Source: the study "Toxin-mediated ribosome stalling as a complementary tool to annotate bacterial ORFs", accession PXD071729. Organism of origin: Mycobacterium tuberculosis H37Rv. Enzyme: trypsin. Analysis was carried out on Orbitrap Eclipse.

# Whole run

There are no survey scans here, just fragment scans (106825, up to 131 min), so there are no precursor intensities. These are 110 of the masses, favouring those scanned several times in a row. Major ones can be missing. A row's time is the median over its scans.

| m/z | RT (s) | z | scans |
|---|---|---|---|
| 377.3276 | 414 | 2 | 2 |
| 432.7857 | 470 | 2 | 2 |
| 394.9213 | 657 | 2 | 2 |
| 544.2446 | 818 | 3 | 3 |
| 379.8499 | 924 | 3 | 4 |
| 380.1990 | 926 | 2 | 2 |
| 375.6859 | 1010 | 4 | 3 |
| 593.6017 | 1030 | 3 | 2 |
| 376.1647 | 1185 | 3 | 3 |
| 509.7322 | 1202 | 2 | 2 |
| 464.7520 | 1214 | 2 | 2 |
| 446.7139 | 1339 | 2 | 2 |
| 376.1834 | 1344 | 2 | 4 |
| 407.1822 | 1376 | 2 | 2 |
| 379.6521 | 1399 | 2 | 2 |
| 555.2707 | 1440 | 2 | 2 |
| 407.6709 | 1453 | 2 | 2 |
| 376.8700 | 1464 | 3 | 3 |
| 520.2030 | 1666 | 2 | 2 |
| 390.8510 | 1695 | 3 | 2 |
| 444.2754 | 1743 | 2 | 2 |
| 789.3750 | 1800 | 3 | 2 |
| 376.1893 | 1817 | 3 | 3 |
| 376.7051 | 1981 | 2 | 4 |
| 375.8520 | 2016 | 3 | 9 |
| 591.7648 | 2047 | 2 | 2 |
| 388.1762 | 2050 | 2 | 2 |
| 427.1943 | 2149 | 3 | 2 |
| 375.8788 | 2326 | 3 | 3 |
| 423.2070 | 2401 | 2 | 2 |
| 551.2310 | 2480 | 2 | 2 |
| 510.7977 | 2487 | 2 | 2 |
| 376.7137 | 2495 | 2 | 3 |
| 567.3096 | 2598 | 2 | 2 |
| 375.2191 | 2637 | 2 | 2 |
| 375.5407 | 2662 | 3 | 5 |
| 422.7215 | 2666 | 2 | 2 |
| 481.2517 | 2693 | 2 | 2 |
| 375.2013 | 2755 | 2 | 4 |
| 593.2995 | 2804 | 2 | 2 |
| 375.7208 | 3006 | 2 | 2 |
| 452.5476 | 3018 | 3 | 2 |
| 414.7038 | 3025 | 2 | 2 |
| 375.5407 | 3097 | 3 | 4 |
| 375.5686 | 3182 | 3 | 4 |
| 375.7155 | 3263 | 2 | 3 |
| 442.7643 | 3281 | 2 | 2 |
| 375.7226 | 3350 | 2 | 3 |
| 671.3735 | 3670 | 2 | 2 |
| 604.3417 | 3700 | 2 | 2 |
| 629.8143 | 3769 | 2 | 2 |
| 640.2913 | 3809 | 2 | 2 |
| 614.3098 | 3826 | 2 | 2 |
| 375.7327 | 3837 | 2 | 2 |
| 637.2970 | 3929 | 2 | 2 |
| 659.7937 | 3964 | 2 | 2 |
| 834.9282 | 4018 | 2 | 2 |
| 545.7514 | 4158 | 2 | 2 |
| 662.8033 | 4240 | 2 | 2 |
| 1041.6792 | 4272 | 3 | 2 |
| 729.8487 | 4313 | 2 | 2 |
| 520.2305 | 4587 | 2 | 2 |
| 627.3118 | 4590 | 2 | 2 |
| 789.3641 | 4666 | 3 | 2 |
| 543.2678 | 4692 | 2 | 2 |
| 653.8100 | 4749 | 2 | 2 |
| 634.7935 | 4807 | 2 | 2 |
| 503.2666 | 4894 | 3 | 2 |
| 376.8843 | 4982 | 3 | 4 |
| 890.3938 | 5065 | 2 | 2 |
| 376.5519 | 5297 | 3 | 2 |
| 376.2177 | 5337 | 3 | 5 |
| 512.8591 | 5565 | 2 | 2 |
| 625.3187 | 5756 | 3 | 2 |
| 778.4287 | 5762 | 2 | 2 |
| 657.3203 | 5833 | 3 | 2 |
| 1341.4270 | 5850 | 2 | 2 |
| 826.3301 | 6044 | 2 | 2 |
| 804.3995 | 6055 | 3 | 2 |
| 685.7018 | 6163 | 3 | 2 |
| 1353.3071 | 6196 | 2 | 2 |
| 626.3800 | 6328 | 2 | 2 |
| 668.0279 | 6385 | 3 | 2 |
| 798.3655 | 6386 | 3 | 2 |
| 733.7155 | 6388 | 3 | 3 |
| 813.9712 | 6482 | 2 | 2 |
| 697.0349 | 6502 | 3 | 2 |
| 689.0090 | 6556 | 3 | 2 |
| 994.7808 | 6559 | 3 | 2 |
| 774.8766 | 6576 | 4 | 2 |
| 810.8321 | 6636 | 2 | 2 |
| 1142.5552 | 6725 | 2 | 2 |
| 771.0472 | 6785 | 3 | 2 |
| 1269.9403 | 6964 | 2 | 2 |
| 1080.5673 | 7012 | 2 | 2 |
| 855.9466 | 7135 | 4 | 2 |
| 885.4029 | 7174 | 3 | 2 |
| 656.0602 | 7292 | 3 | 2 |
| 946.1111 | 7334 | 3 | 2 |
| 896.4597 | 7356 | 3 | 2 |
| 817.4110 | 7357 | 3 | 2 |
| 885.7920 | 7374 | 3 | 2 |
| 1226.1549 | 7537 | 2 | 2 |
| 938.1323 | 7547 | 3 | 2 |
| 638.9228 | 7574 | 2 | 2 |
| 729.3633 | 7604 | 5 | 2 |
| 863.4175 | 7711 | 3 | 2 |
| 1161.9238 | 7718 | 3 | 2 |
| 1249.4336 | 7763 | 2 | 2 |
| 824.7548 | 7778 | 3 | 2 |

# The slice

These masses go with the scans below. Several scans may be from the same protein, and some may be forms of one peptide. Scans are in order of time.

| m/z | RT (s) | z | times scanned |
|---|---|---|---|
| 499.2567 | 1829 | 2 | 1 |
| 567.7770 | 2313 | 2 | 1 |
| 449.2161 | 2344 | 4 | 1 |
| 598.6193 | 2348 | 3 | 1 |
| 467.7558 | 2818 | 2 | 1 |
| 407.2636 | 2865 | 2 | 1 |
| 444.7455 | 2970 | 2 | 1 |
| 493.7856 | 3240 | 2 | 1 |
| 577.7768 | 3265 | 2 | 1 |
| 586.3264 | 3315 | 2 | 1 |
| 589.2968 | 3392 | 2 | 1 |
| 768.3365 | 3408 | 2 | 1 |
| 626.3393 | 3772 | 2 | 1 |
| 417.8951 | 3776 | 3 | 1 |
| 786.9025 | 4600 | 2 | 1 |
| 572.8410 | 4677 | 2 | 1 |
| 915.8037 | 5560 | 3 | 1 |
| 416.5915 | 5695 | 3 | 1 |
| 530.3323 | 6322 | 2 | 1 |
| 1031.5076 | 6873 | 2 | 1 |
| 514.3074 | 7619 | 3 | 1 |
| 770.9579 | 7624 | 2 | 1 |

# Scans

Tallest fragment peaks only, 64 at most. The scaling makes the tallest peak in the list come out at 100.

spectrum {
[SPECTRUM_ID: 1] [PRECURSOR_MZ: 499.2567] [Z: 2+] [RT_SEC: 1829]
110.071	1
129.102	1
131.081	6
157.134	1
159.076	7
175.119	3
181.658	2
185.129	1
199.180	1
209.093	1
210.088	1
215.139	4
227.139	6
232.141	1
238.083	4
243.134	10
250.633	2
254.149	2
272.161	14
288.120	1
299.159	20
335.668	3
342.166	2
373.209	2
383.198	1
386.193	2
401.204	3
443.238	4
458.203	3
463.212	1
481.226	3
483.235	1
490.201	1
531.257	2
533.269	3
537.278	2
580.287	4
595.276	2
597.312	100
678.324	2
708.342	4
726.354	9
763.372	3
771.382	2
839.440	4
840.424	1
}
Proposed sequence: SALEPGPNGR
Assignment confidence: confident, 99%
Protein: DUF5593 domain-containing protein (A4S10_03817, A0A045KE21)
Ions assigned: y6 597.312 | y6++ 299.159 | b3 272.161 | int(LE) 243.134 | y7 726.354 | b2 159.076 | a2 131.081 | y7-H2O 708.342 | y4 443.238 | y8 839.440 | int(LE-CO) 215.139 | y6-NH3 580.287 | b4 401.204 | y1 175.119 | a4 373.209 | b3-H2O 254.149 | y5++ 250.633 | y2 232.141 | y5-NH3 483.235 | int(AL) 185.129 | int(AL-CO) 157.134 | b4-H2O 383.198

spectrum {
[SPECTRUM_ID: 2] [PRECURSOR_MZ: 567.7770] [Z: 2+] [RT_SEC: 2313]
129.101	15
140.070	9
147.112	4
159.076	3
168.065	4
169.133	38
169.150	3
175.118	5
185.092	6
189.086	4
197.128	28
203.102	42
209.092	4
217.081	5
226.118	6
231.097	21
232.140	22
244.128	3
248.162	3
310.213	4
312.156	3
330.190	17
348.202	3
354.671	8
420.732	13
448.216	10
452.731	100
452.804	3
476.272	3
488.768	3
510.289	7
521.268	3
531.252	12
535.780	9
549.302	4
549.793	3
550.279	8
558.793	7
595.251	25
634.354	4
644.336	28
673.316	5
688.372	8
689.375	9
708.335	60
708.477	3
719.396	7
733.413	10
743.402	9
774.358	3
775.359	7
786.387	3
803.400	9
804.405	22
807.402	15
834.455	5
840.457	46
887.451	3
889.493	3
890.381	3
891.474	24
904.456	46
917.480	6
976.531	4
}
Proposed sequence: TEPVIM[Oxidation]TDGR
Assignment confidence: confident, 99%
Protein: DUF5593 domain-containing protein (A4S10_03817, A0A045KE21)
Ions assigned: y8++ 452.731 | y6 708.335 | y8-CH4SO 840.457 | y8 904.456 | a2 203.102 | int(PV-CO) 169.133 | y6-CH4SO 644.336 | int(PV) 197.128 | y5 595.251 | y2 232.140 | b2 231.097 | y7 807.402 | y8-CH4SO++ 420.732 | y5-CH4SO 531.252 | y4 448.216 | precursor-CH4SO++ 535.780 | y7-CH4SO 743.402 | y6++ 354.671 | y1 175.118 | int(TD) 217.081 | int(PVI) 310.213 | int(TD-CO) 189.086

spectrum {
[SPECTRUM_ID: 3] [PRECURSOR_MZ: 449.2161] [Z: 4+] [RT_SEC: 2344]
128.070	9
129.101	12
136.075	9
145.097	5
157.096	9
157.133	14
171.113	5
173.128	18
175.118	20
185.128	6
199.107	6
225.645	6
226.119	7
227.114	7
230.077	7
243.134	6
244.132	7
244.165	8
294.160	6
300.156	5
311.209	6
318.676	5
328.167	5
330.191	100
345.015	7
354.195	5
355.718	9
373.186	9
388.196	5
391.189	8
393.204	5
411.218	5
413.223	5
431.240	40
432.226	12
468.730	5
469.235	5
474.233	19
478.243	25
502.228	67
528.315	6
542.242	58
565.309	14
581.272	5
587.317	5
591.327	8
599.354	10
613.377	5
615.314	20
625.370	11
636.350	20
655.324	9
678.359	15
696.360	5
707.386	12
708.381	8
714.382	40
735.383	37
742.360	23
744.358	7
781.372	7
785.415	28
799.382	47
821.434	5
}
Proposed sequence: SREEIENDNAADFKR
Assignment confidence: confident, 99%
Protein: endopeptidase La (Rv3194c, O53340)
Ions assigned: b4 502.228 | b5 615.314 | y5 636.350 | y1 175.118 | a4 474.233 | y4 565.309 | y6 707.386 | b3 373.186 | b2-NH3 227.114 | b6 744.358 | y3++ 225.645 | y7 821.434 | y5++ 318.676 | y7++ 411.218 | y6++ 354.195 | y10-H2O++ 581.272 | y8++ isotope 469.235 | a5 587.317 | y8++ 468.730
Looks chimeric with: LADAGLNPK [z=2] - b2 185.128 | y2 244.165 | b3 300.156 | y5 528.315 | y6 599.354 | y7 714.382 | y8 785.415

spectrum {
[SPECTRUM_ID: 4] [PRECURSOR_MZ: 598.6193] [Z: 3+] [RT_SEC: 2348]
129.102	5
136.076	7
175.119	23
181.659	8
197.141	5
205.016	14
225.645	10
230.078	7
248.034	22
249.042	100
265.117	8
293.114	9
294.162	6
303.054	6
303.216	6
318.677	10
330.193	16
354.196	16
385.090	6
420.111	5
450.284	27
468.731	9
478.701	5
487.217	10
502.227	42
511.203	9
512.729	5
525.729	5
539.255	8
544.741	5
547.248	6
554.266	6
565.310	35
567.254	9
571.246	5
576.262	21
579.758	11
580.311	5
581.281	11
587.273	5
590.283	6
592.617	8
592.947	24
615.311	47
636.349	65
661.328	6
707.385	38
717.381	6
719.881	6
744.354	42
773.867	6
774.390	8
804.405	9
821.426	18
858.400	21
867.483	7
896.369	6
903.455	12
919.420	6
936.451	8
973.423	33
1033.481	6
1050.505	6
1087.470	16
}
The same neutral mass as scan 3, at another charge and at about the same time. Shared peaks include that scan's y3++, y4, y5, y5++, y6, y6++, y7 and y8++.
Proposed sequence: SREEIENDNAADFKR
Assignment confidence: confident, 99%
Protein: endopeptidase La (Rv3194c, O53340)
Ions assigned: y5 636.349 | b5 615.311 | b6 744.354 | b4 502.227 | y6 707.385 | y4 565.310 | b8 973.423 | y3 450.284 | precursor-NH3+++ 592.947 | y1 175.119 | b7 858.400 | y7 821.426 | y6++ 354.196 | b9 1087.470 | b10++ 579.758 | y3++ 225.645 | b8++ 487.217 | y5++ 318.677 | y7-NH3 804.405 | y8++ 468.731 | y8 936.451 | precursor-H2O+++ 592.617 | int(ND) 230.078 | y9 1050.505 | y9-NH3 1033.481 | y8-NH3 919.420 | y2 303.216 | b10-NH3++ 571.246 | b8-NH3++ 478.701

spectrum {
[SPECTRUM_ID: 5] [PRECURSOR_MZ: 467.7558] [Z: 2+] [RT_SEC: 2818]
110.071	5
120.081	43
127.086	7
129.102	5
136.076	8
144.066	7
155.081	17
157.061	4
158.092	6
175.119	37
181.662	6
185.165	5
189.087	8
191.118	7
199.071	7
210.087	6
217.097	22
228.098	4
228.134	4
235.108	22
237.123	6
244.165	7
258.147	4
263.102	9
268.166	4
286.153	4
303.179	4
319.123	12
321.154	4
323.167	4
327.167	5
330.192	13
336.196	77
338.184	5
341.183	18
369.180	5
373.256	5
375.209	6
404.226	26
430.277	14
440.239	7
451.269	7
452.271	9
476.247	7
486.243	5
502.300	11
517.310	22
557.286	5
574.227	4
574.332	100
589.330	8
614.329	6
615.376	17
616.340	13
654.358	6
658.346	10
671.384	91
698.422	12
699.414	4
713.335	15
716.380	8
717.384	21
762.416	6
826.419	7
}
Proposed sequence: ATM[Oxidation]LEVVR
Assignment confidence: fairly confident, 90%
Protein: Imidazole glycerol phosphate synthase subunit HisF (hisF, P9WMM3)
Ions assigned: y1 175.119 | b2-H2O 155.081 | y5 615.376 | y6-CH4SO 698.422 | y4 502.300 | y6 762.416 | y1-NH3 158.092 | y3 373.256

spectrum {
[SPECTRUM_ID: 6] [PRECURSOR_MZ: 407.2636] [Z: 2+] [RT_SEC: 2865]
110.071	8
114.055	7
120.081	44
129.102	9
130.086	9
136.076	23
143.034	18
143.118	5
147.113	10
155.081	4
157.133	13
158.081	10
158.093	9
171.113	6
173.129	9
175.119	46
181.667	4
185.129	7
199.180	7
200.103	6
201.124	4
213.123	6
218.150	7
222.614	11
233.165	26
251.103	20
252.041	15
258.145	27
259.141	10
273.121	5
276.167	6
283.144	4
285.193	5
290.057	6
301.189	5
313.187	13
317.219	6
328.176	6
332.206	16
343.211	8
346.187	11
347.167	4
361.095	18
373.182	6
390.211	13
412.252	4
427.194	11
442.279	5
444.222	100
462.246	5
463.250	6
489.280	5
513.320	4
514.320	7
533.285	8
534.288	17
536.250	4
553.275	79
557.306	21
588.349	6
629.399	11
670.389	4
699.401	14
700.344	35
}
Proposed sequence: LAGAALVAK
Assignment confidence: fairly confident, 90%
Protein: Uncharacterized protein Rv1278 (Rv1278, P9WM41)
Ions assigned: a2 157.133 | b4 313.187 | y7 629.399 | y1 147.113 | y1-NH3 130.086 | y1-H2O 129.102 | y2 218.150 | b2 185.129 | y3 317.219 | a4 285.193 | y2-NH3 201.124
Looks chimeric with: SGLLPGDR [z=2] - y1 175.119 | b3 258.145 | y3 347.167 | y4 444.222 | y5 557.306 | y6 670.389

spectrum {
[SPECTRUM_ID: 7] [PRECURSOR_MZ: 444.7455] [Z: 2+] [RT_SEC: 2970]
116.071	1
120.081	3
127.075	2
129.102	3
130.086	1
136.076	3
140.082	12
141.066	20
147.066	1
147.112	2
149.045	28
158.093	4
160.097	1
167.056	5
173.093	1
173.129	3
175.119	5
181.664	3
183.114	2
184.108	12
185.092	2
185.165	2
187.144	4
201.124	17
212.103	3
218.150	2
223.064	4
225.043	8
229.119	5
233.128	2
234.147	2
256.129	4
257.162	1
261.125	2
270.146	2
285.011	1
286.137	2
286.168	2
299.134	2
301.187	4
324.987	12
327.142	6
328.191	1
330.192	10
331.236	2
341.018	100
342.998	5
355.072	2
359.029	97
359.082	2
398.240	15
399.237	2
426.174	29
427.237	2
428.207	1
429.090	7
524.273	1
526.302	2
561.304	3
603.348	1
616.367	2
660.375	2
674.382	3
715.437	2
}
Proposed sequence: DLVYPPGK
Assignment confidence: fairly confident, 90%
Protein: endopeptidase La (Rv3194c, O53340)
Ions assigned: a2 201.124 | y4 398.240 | b2 229.119 | y3 301.187 | y1-H2O 129.102 | y5 561.304 | imm Y 136.076 | y1 147.112 | y6 660.375 | b3 328.191 | y1-NH3 130.086

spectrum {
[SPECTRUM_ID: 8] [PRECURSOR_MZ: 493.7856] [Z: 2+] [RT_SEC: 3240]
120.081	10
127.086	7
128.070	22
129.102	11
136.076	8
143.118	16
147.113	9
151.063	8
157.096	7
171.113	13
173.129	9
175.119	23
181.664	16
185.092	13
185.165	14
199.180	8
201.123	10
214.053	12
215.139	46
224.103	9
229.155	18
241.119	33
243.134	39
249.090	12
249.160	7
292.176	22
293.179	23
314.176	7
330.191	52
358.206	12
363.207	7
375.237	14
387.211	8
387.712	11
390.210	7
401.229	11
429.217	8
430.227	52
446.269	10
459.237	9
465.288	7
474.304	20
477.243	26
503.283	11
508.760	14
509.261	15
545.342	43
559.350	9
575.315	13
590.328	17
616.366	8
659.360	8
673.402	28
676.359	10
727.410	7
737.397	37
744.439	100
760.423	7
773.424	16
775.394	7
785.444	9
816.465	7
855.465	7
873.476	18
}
Proposed sequence: LEAQAVLSR
Assignment confidence: confident, 99%
Protein: 2-C-methyl-D-erythritol 2,4-cyclodiphosphate synthase (ispF, P9WKG5)
Ions assigned: y7 744.439 | a2 215.139 | y5 545.342 | b2 243.134 | y6 673.402 | y1 175.119 | y4 474.304 | y8 873.476 | y3 375.237 | y3-NH3 358.206 | b3 314.176 | y8-H2O 855.465 | y7-NH3 727.410
Looks chimeric with: TM[Oxidation]FISGASR [z=2] - b2 249.090 | y4 390.210 | y5 477.243 | y6 590.328 | y7 737.397

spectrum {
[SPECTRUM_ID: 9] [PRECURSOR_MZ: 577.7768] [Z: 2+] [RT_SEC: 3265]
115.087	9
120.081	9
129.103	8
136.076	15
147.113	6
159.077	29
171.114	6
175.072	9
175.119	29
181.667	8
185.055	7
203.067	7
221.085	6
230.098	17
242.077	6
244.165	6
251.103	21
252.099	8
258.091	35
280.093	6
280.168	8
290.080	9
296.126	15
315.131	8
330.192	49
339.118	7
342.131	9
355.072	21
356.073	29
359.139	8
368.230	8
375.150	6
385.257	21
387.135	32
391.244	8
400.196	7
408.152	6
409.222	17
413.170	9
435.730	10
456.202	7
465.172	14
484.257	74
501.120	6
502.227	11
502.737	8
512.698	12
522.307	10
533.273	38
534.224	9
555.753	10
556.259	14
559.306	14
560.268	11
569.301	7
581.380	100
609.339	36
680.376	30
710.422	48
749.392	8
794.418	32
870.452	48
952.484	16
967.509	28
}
Proposed sequence: DSGTNASIFSR
Assignment confidence: confident, 99%
Protein: Conserved protein (Rv2387, P71757)
Ions assigned: y5 609.339 | y7 794.418 | y6 680.376 | y1 175.119 | y3 409.222 | y9 952.484 | y4 522.307 | a2 175.072 | imm F 120.081 | b2-H2O 185.055 | b2 203.067 | b3-H2O 242.077
Looks chimeric with: DAPC[Carbamidomethyl]EPVPIR [z=2] - y3 385.257 | y5 581.380 | y6 710.422 | y7 870.452 | y8 967.509

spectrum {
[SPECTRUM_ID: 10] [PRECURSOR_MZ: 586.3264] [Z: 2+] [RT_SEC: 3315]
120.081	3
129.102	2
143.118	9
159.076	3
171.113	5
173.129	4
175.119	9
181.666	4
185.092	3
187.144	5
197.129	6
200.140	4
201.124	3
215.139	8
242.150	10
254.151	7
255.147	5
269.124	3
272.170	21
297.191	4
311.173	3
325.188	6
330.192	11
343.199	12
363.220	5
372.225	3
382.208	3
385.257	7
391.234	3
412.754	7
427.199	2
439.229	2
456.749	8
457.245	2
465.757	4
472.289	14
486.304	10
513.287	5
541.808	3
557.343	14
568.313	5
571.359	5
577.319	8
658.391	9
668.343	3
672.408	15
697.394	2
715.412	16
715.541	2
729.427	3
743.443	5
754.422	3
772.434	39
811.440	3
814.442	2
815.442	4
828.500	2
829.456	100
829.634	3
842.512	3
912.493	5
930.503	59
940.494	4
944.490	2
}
Proposed sequence: AGLTGGGTATLPR
Assignment confidence: confident, 99%
Protein: tRNA threonylcarbamoyladenosine biosynthesis protein TsaE (tsaE, P9WFS7)
Ions assigned: y9 829.456 | y10 930.503 | y8 772.434 | y2 272.170 | y7 715.412 | y5 557.343 | b4 343.199 | y4 486.304 | b3 242.150 | int(GL-CO) 143.118 | y1 175.119 | y6 658.391 | precursor-H2O++ 577.319 | y10-H2O++ 456.749 | int(LT) 215.139 | y3 385.257 | b4-H2O 325.188 | int(LT-H2O) 197.129 | int(GL) 171.113 | y10-H2O 912.493 | y2-NH3 255.147 | int(LT-CO) 187.144 | y11-H2O++ 513.287 | y10++ 465.757 | y9-H2O 811.440 | int(TG) 159.076 | b5-H2O 382.208 | b9-H2O 668.343 | y8-H2O 754.422 | y12-H2O++ 541.808 | b6 457.245 | b6-H2O 439.229 | y7-H2O 697.394

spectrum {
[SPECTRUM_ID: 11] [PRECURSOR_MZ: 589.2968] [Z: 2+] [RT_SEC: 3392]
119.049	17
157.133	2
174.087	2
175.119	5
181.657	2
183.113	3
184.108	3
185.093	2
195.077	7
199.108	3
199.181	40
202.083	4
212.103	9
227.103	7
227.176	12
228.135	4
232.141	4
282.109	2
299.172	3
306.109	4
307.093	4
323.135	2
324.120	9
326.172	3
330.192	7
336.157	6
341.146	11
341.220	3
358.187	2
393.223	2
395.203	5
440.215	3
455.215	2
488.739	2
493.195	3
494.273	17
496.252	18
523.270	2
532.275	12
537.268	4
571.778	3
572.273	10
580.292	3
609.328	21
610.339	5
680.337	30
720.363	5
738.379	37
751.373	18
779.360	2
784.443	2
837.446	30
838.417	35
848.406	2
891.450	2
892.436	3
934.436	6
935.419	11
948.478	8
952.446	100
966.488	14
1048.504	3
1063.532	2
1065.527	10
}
Proposed sequence: NPEVEITYGR
Assignment confidence: confident, 99%
Protein: DUF5593 domain-containing protein (A4S10_03817, A0A045KE21)
Ions assigned: y6 738.379 | y7 837.446 | y4 496.252 | y8 966.488 | y9++ 532.275 | b3 341.146 | b2 212.103 | b3-NH3 324.120 | y8-H2O 948.478 | b2-NH3 195.077 | y6-H2O 720.363 | y1 175.119 | y3 395.203 | y2 232.141 | precursor-H2O++ 580.292 | a2 184.108 | b4 440.215 | int(PEV) 326.172 | y9-H2O++ 523.270 | b3-H2O 323.135 | int(PEVE) 455.215
Looks chimeric with: IINSAADTAFR [z=2] - b2 227.176 | b3 341.220 | y3 393.223 | y4 494.273 | y6 680.337 | y7 751.373 | y9 952.446 | y10 1065.527

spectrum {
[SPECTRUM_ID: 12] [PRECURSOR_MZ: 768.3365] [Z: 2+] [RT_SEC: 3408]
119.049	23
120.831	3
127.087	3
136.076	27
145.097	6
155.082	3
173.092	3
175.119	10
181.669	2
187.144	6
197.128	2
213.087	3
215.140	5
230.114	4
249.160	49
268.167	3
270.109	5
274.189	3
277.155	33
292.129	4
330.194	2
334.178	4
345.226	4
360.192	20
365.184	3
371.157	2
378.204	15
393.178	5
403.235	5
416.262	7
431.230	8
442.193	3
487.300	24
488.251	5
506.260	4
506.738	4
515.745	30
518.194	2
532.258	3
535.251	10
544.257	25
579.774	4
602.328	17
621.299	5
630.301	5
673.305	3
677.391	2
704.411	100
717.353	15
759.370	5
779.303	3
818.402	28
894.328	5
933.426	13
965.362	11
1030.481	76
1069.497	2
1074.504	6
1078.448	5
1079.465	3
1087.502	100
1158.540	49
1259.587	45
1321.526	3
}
Proposed sequence: TLDQLADC[Carbamidomethyl]EEADR
Assignment confidence: fairly confident, 90%
Protein: Uncharacterized protein Rv1278 (Rv1278, P9WM41)
Ions assigned: y8 965.362 | y1 175.119 | a2 187.144 | b2 215.140 | y7 894.328 | y9 1078.448 | y6 779.303 | y11 1321.526 | b2-H2O 197.128
Looks chimeric with: YLTAGPDTDDAAAVR [z=2] - y2 274.189 | b2 277.155 | y3 345.226 | b3 378.204 | y4 416.262 | y5 487.300 | b5 506.260 | y6 602.328 | y7 717.353 | y8 818.402 | y9 933.426 | y10 1030.481 | y11 1087.502 | y12 1158.540 | y13 1259.587

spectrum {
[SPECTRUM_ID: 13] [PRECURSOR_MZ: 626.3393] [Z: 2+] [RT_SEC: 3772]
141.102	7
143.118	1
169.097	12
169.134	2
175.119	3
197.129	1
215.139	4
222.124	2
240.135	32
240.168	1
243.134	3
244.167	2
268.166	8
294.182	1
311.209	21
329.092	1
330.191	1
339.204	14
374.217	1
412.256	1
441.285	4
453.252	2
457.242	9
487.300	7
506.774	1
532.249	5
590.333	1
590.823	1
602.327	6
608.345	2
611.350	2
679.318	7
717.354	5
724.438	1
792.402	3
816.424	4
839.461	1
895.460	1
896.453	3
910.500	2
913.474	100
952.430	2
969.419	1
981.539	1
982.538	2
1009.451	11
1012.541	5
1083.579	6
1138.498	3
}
Proposed sequence: APAVPVDDLAQR
Assignment confidence: confident, 99%
Protein: DUF5593 domain-containing protein (A4S10_03817, A0A045KE21)
Ions assigned: y8 913.474 | b3 240.135 | a4 311.209 | b4 339.204 | b2 169.097 | y8++ 457.242 | int(PAV) 268.166 | y4 487.300 | a2 141.102 | y10 1083.579 | y5 602.327 | y6 717.354 | y9 1012.541 | y7 816.424 | y1 175.119 | y8-NH3 896.453 | b3-H2O 222.124 | int(VP-CO) 169.134 | int(VP) 197.129 | y8-H2O 895.460 | y9++ 506.774 | y11++ 590.823 | y3 374.217

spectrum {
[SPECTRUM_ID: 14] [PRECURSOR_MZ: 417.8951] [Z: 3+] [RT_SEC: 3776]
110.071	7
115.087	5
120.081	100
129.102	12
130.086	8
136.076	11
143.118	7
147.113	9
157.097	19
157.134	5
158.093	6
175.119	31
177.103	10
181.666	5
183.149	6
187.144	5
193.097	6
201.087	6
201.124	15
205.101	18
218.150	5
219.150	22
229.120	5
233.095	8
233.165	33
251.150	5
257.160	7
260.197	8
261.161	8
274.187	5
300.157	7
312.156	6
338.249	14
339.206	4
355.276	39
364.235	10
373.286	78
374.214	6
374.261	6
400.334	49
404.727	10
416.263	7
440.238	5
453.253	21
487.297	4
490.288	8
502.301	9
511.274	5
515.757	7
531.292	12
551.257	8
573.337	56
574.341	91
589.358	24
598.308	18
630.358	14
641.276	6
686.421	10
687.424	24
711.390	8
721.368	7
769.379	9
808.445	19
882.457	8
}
Proposed sequence: TMIPPLSAAGHR picked at isotope +1
Assignment confidence: fairly confident, 90%
Protein: Haloalkane dehalogenase 1 (dhmA1, P9WMS3)
Ions assigned: y1 175.119 | y9++ 453.253 | y8 808.445 | a2 205.101 | y6 598.308 | y8++ 404.727 | b2 233.095 | y7 711.390 | imm H 110.071 | y1-NH3 158.093 | y5 511.274 | y4 440.238

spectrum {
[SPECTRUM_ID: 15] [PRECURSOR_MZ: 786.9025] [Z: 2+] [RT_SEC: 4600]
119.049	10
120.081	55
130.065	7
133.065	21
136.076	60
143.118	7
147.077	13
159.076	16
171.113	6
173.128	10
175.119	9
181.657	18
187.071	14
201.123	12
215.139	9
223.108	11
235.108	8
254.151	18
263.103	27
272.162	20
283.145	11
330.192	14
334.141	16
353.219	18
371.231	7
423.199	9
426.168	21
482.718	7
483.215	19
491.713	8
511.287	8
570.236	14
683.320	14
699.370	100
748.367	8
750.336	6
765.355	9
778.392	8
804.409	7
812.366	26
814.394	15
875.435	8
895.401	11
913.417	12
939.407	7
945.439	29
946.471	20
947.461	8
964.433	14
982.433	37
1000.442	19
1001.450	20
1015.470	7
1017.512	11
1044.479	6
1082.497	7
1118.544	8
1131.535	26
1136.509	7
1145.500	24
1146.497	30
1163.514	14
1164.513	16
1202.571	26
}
Proposed sequence: AVTVASVMDPGPSVDK
Assignment confidence: fairly confident, 90%
Protein: endopeptidase La (Rv3194c, O53340)
Ions assigned: y7 699.370 | y9 945.439 | y11 1131.535 | y12 1202.571 | b3 272.162 | b3-H2O 254.151 | b4-H2O 353.219 | y8 814.394 | b6-H2O 511.287 | precursor-NH3++ 778.392 | b4 371.231 | a2 143.118 | b2 171.113
Looks chimeric with: AVHDM[Oxidation]LETSYFDAG [z=2] - y2 147.077 | b4 423.199 | b5 570.236 | b6 683.320 | b7 812.366 | b8 913.417 | b9 1000.442 | b10 1163.514

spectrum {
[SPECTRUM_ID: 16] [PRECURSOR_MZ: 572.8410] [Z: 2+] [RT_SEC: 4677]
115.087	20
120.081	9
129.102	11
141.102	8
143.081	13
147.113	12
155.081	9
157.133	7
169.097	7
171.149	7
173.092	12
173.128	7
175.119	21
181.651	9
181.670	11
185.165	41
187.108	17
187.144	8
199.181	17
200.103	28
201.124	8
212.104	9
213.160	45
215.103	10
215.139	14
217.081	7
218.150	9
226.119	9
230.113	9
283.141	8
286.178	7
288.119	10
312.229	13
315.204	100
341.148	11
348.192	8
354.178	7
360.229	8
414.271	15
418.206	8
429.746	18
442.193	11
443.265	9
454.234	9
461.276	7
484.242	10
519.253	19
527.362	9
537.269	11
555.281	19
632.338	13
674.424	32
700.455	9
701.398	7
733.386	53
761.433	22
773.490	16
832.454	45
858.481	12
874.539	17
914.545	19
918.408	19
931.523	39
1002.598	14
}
Proposed sequence: AAGATVFLVPAK
Assignment confidence: confident, 99%
Protein: endopeptidase La (Rv3194c, O53340)
Ions assigned: y3 315.204 | y6 674.424 | b3 200.103 | a2 115.087 | y8 874.539 | y7 773.490 | y4 414.271 | y10 1002.598 | b2 143.081 | y1 147.113 | y1-H2O 129.102 | int(GAT) 230.113 | int(GAT-H2O) 212.104 | y2 218.150 | imm F 120.081 | int(VFL) 360.229 | int(TVF) 348.192 | y2-NH3 201.124 | int(TVFL) 461.276 | b5-H2O 354.178
Looks chimeric with: VLVVTLTGGER [z=2] - y1 175.119 | b2 213.160 | b3 312.229 | y4 418.206 | y5 519.253 | y6 632.338 | y7 733.386 | y8 832.454 | y9 931.523

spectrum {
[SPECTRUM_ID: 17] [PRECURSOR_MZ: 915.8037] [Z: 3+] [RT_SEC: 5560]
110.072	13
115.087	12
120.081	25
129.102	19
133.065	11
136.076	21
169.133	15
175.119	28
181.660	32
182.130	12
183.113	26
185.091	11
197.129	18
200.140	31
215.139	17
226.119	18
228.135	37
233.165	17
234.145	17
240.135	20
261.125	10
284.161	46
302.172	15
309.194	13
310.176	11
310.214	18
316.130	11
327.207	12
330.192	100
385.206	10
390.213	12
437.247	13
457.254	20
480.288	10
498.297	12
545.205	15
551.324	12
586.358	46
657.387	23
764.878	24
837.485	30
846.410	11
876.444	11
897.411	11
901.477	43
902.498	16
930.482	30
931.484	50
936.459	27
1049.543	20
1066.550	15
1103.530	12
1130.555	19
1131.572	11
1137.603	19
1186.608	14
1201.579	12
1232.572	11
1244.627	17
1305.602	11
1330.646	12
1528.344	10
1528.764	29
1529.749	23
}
Proposed sequence: QVVQIVGTQTYPTSGHLNMTTVSQR
Assignment confidence: fairly confident, 90%
Protein: endopeptidase La (Rv3194c, O53340)
Ions assigned: int(TTV-H2O) 284.161 | b2 228.135 | a2 200.140 | y14 1528.764 | y1 175.119 | y8 936.459 | y14++ 764.878 | imm Y 136.076 | y9 1049.543 | int(TTV) 302.172 | y10 1186.608 | b3-H2O 309.194 | b4-H2O 437.247 | imm H 110.072 | y12 1330.646 | b3 327.207 | b5-NH3 551.324 | y3 390.213 | y22-NH3++ 1201.579 | y15++ 846.410 | b3-NH3 310.176

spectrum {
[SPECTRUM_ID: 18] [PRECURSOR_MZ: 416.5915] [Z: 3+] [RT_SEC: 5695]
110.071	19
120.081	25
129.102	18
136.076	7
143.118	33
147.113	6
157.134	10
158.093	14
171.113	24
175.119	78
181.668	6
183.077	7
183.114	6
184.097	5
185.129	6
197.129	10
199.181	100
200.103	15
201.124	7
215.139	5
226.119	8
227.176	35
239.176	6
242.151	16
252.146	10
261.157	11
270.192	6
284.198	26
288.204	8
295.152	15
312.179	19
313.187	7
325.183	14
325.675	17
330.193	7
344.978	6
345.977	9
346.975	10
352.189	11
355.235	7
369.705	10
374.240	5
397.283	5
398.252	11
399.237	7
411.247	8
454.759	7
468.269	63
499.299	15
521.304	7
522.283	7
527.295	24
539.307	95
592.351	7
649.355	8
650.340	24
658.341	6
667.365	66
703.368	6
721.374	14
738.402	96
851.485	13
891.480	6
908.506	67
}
Proposed sequence: ILIGLAQAGVHR
Assignment confidence: confident, 99%
Protein: DUF5593 domain-containing protein (A4S10_03817, A0A045KE21)
Ions assigned: a2 199.181 | y7 738.402 | y5 539.307 | y1 175.119 | y9 908.506 | y6 667.365 | y4 468.269 | b2 227.176 | int(IG-CO) 143.118 | int(LIG) 284.198 | int(IG) 171.113 | y6-NH3 650.340 | y2 312.179 | imm H 110.071 | y6-NH3++ 325.675 | int(GLA) 242.151 | int(AQ) 200.103 | y2-NH3 295.152 | y1-NH3 158.093 | y7-NH3 721.374 | y8 851.485 | int(LA-CO) 157.134 | y7++ 369.705 | y3 411.247 | int(LAQ) 313.187 | y5-NH3 522.283 | y9++ 454.759 | int(IGLA) 355.235 | y9-NH3 891.480 | int(LA) 185.129 | b4 397.283

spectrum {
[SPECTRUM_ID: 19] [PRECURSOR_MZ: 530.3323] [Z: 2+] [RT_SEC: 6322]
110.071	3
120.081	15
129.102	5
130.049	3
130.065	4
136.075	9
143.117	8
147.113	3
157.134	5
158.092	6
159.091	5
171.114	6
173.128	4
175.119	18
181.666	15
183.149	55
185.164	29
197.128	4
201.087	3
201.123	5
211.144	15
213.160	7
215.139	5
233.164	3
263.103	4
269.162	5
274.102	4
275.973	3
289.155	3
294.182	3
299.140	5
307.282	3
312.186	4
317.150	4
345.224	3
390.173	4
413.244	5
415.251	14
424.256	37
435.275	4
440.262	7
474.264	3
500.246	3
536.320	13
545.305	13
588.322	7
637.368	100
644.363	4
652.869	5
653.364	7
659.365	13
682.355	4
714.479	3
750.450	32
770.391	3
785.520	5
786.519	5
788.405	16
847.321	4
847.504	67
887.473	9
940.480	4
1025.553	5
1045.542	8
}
Proposed sequence: LVPITTFLR
Assignment confidence: confident, 99%
Protein: DUF5593 domain-containing protein (A4S10_03817, A0A045KE21)
Ions assigned: y5 637.368 | y7 847.504 | int(PI-CO) 183.149 | y7++ 424.256 | y6 750.450 | a2 185.164 | y1 175.119 | imm F 120.081 | int(PI) 211.144 | y7-H2O++ 415.251 | y4 536.320 | b2 213.160 | y1-NH3 158.092 | int(IT) 215.139 | y3 435.275 | int(VP) 197.128
Looks chimeric with: VAIFDGTVEAYLHR [z=3] - b2 171.114 | y4 588.322 | y5 659.365 | y6 788.405 | y7 887.473 | y9 1045.542

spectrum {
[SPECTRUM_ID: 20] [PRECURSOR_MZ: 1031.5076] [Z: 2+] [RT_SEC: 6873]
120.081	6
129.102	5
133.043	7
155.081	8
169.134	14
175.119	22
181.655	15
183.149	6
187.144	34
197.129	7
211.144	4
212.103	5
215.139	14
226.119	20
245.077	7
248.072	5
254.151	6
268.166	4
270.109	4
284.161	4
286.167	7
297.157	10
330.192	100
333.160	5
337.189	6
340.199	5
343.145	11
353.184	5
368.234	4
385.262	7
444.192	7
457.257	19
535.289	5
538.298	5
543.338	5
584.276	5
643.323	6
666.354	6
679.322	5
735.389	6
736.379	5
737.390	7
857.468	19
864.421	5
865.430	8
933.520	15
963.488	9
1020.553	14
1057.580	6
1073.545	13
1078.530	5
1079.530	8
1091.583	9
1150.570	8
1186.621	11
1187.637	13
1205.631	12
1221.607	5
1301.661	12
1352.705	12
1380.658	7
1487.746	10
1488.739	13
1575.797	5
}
Proposed sequence: TLC[Carbamidomethyl]SIWDLTDWQGTPIR
Assignment confidence: confident, 99%
Protein: DUF5593 domain-containing protein (A4S10_03817, A0A045KE21)
Ions assigned: a2 187.144 | y1 175.119 | y7 857.468 | b2 215.139 | y9 1073.545 | y12 isotope 1488.739 | y11 1301.661 | y10 1186.621 | y12 1487.746 | imm C(cam) 133.043 | b4-H2O 444.192 | b2-H2O 197.129 | y3 385.262 | y5 543.338 | y3-NH3 368.234

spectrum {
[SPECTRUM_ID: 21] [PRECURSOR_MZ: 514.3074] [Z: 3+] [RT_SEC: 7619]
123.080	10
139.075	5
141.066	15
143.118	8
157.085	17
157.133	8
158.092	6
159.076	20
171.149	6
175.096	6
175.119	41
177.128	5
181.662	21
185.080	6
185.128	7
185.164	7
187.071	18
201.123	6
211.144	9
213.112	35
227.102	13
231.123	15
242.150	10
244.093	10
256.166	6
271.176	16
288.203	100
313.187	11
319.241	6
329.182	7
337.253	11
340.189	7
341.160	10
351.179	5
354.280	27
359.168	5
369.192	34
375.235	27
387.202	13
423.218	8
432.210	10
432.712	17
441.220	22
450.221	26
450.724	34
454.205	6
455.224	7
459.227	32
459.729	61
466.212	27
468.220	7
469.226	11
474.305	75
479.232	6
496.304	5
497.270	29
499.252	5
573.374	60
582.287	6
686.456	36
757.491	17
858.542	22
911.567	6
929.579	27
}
Proposed sequence: GEGLAAIATALVVSLR
Assignment confidence: confident, 99%
Protein: 2-C-methyl-D-erythritol 2,4-cyclodiphosphate synthase (ispF, P9WKG5)
Ions assigned: y2 288.203 | y4 474.305 | y5 573.374 | y1 175.119 | y6 686.456 | y3 375.235 | y9 929.579 | y8 858.542 | a2 159.076 | b2 187.071 | y7 757.491 | y2-NH3 271.176 | int(GLAA) 313.187 | int(GLA) 242.150 | b3 244.093 | int(LA-CO) 157.133 | int(LA) 185.128 | y1-NH3 158.092 | y9-H2O 911.567 | int(LAA) 256.166 | int(SL) 201.123 | b6 499.252

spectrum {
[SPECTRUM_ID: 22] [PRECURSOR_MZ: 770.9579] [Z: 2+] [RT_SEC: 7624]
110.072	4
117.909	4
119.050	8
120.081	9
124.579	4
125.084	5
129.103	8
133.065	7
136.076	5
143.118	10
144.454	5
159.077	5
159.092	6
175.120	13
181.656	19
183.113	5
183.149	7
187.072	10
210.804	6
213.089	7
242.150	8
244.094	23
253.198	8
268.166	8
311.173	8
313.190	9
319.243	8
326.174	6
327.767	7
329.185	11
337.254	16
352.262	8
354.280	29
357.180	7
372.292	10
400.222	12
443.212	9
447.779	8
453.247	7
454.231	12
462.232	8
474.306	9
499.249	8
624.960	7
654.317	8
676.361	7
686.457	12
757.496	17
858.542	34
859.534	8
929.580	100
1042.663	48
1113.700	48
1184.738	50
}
Same neutral mass as scan 21, in a different charge state and at about the same time. Recurring here: that scan's b3, b6, y1, y4, y6, y7, y8 and y9.
Proposed sequence: GEGLAAIATALVVSLR
Assignment confidence: confident, 99%
Protein: 2-C-methyl-D-erythritol 2,4-cyclodiphosphate synthase (ispF, P9WKG5)
Ions assigned: y9 929.580 | y12 1184.738 | y10 1042.663 | y11 1113.700 | y8 858.542 | b3 244.094 | y7 757.496 | y1 175.120 | y6 686.457 | a4 329.185 | b2 187.072 | y4 474.306 | int(GLAA) 313.190 | int(GLA) 242.150 | b6 499.249 | b4 357.180 | a2 159.077

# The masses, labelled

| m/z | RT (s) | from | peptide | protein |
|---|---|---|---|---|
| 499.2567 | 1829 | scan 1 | SALEPGPNGR | DUF5593 domain-containing protein (A0A045KE21) |
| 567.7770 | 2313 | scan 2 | TEPVIM[Oxidation]TDGR | DUF5593 domain-containing protein (A0A045KE21) |
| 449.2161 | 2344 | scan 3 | SREEIENDNAADFKR | endopeptidase La (O53340) |
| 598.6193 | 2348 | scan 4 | SREEIENDNAADFKR | endopeptidase La (O53340) |
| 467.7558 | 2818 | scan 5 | ATM[Oxidation]LEVVR | hisF |
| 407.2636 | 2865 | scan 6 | LAGAALVAK | Rv1278 |
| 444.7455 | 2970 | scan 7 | DLVYPPGK | endopeptidase La (O53340) |
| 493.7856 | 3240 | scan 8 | LEAQAVLSR | ispF |
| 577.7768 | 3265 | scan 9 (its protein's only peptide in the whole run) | DSGTNASIFSR | Conserved protein (P71757) (rests on one peptide) |
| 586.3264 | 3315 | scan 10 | AGLTGGGTATLPR | tsaE |
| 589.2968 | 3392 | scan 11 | NPEVEITYGR | DUF5593 domain-containing protein (A0A045KE21) |
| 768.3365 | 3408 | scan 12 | TLDQLADC[Carbamidomethyl]EEADR | Rv1278 |
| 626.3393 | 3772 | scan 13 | APAVPVDDLAQR | DUF5593 domain-containing protein (A0A045KE21) |
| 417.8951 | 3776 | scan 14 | TMIPPLSAAGHR picked at isotope +1 | dhmA1 |
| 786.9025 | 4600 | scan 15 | AVTVASVMDPGPSVDK | endopeptidase La (O53340) |
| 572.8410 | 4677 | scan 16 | AAGATVFLVPAK | endopeptidase La (O53340) |
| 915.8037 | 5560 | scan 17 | QVVQIVGTQTYPTSGHLNMTTVSQR | endopeptidase La (O53340) |
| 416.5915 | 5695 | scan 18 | ILIGLAQAGVHR | DUF5593 domain-containing protein (A0A045KE21) |
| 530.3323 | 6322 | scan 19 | LVPITTFLR | DUF5593 domain-containing protein (A0A045KE21) |
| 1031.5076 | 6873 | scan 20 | TLC[Carbamidomethyl]SIWDLTDWQGTPIR | DUF5593 domain-containing protein (A0A045KE21) |
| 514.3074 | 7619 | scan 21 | GEGLAAIATALVVSLR | ispF |
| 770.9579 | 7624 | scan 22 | GEGLAAIATALVVSLR | ispF |

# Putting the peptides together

- Scans 1, 2, 11, 13, 18, 19 and 20: 7 peptides of DUF5593 domain-containing protein (A4S10_03817, A0A045KE21). These scans cover residues 27-35, 70-79, 125-134, 164-180, 187-196 and 212-235 of its 345 residues.
- Scans 3, 4, 7, 15, 16 and 17: 5 peptides of endopeptidase La (Rv3194c, O53340). These scans cover residues 48-72, 95-117, 135-150 and 289-300 of its 340 residues.
- Scans 6 and 12: 2 peptides of Uncharacterized protein Rv1278 (Rv1278, P9WM41). These scans cover residues 350-362 and 806-814 of its 875 residues.
- Scans 8, 21 and 22: 2 peptides of 2-C-methyl-D-erythritol 2,4-cyclodiphosphate synthase (ispF, P9WKG5). These scans cover residues 114-122 and 144-159 of its 159 residues.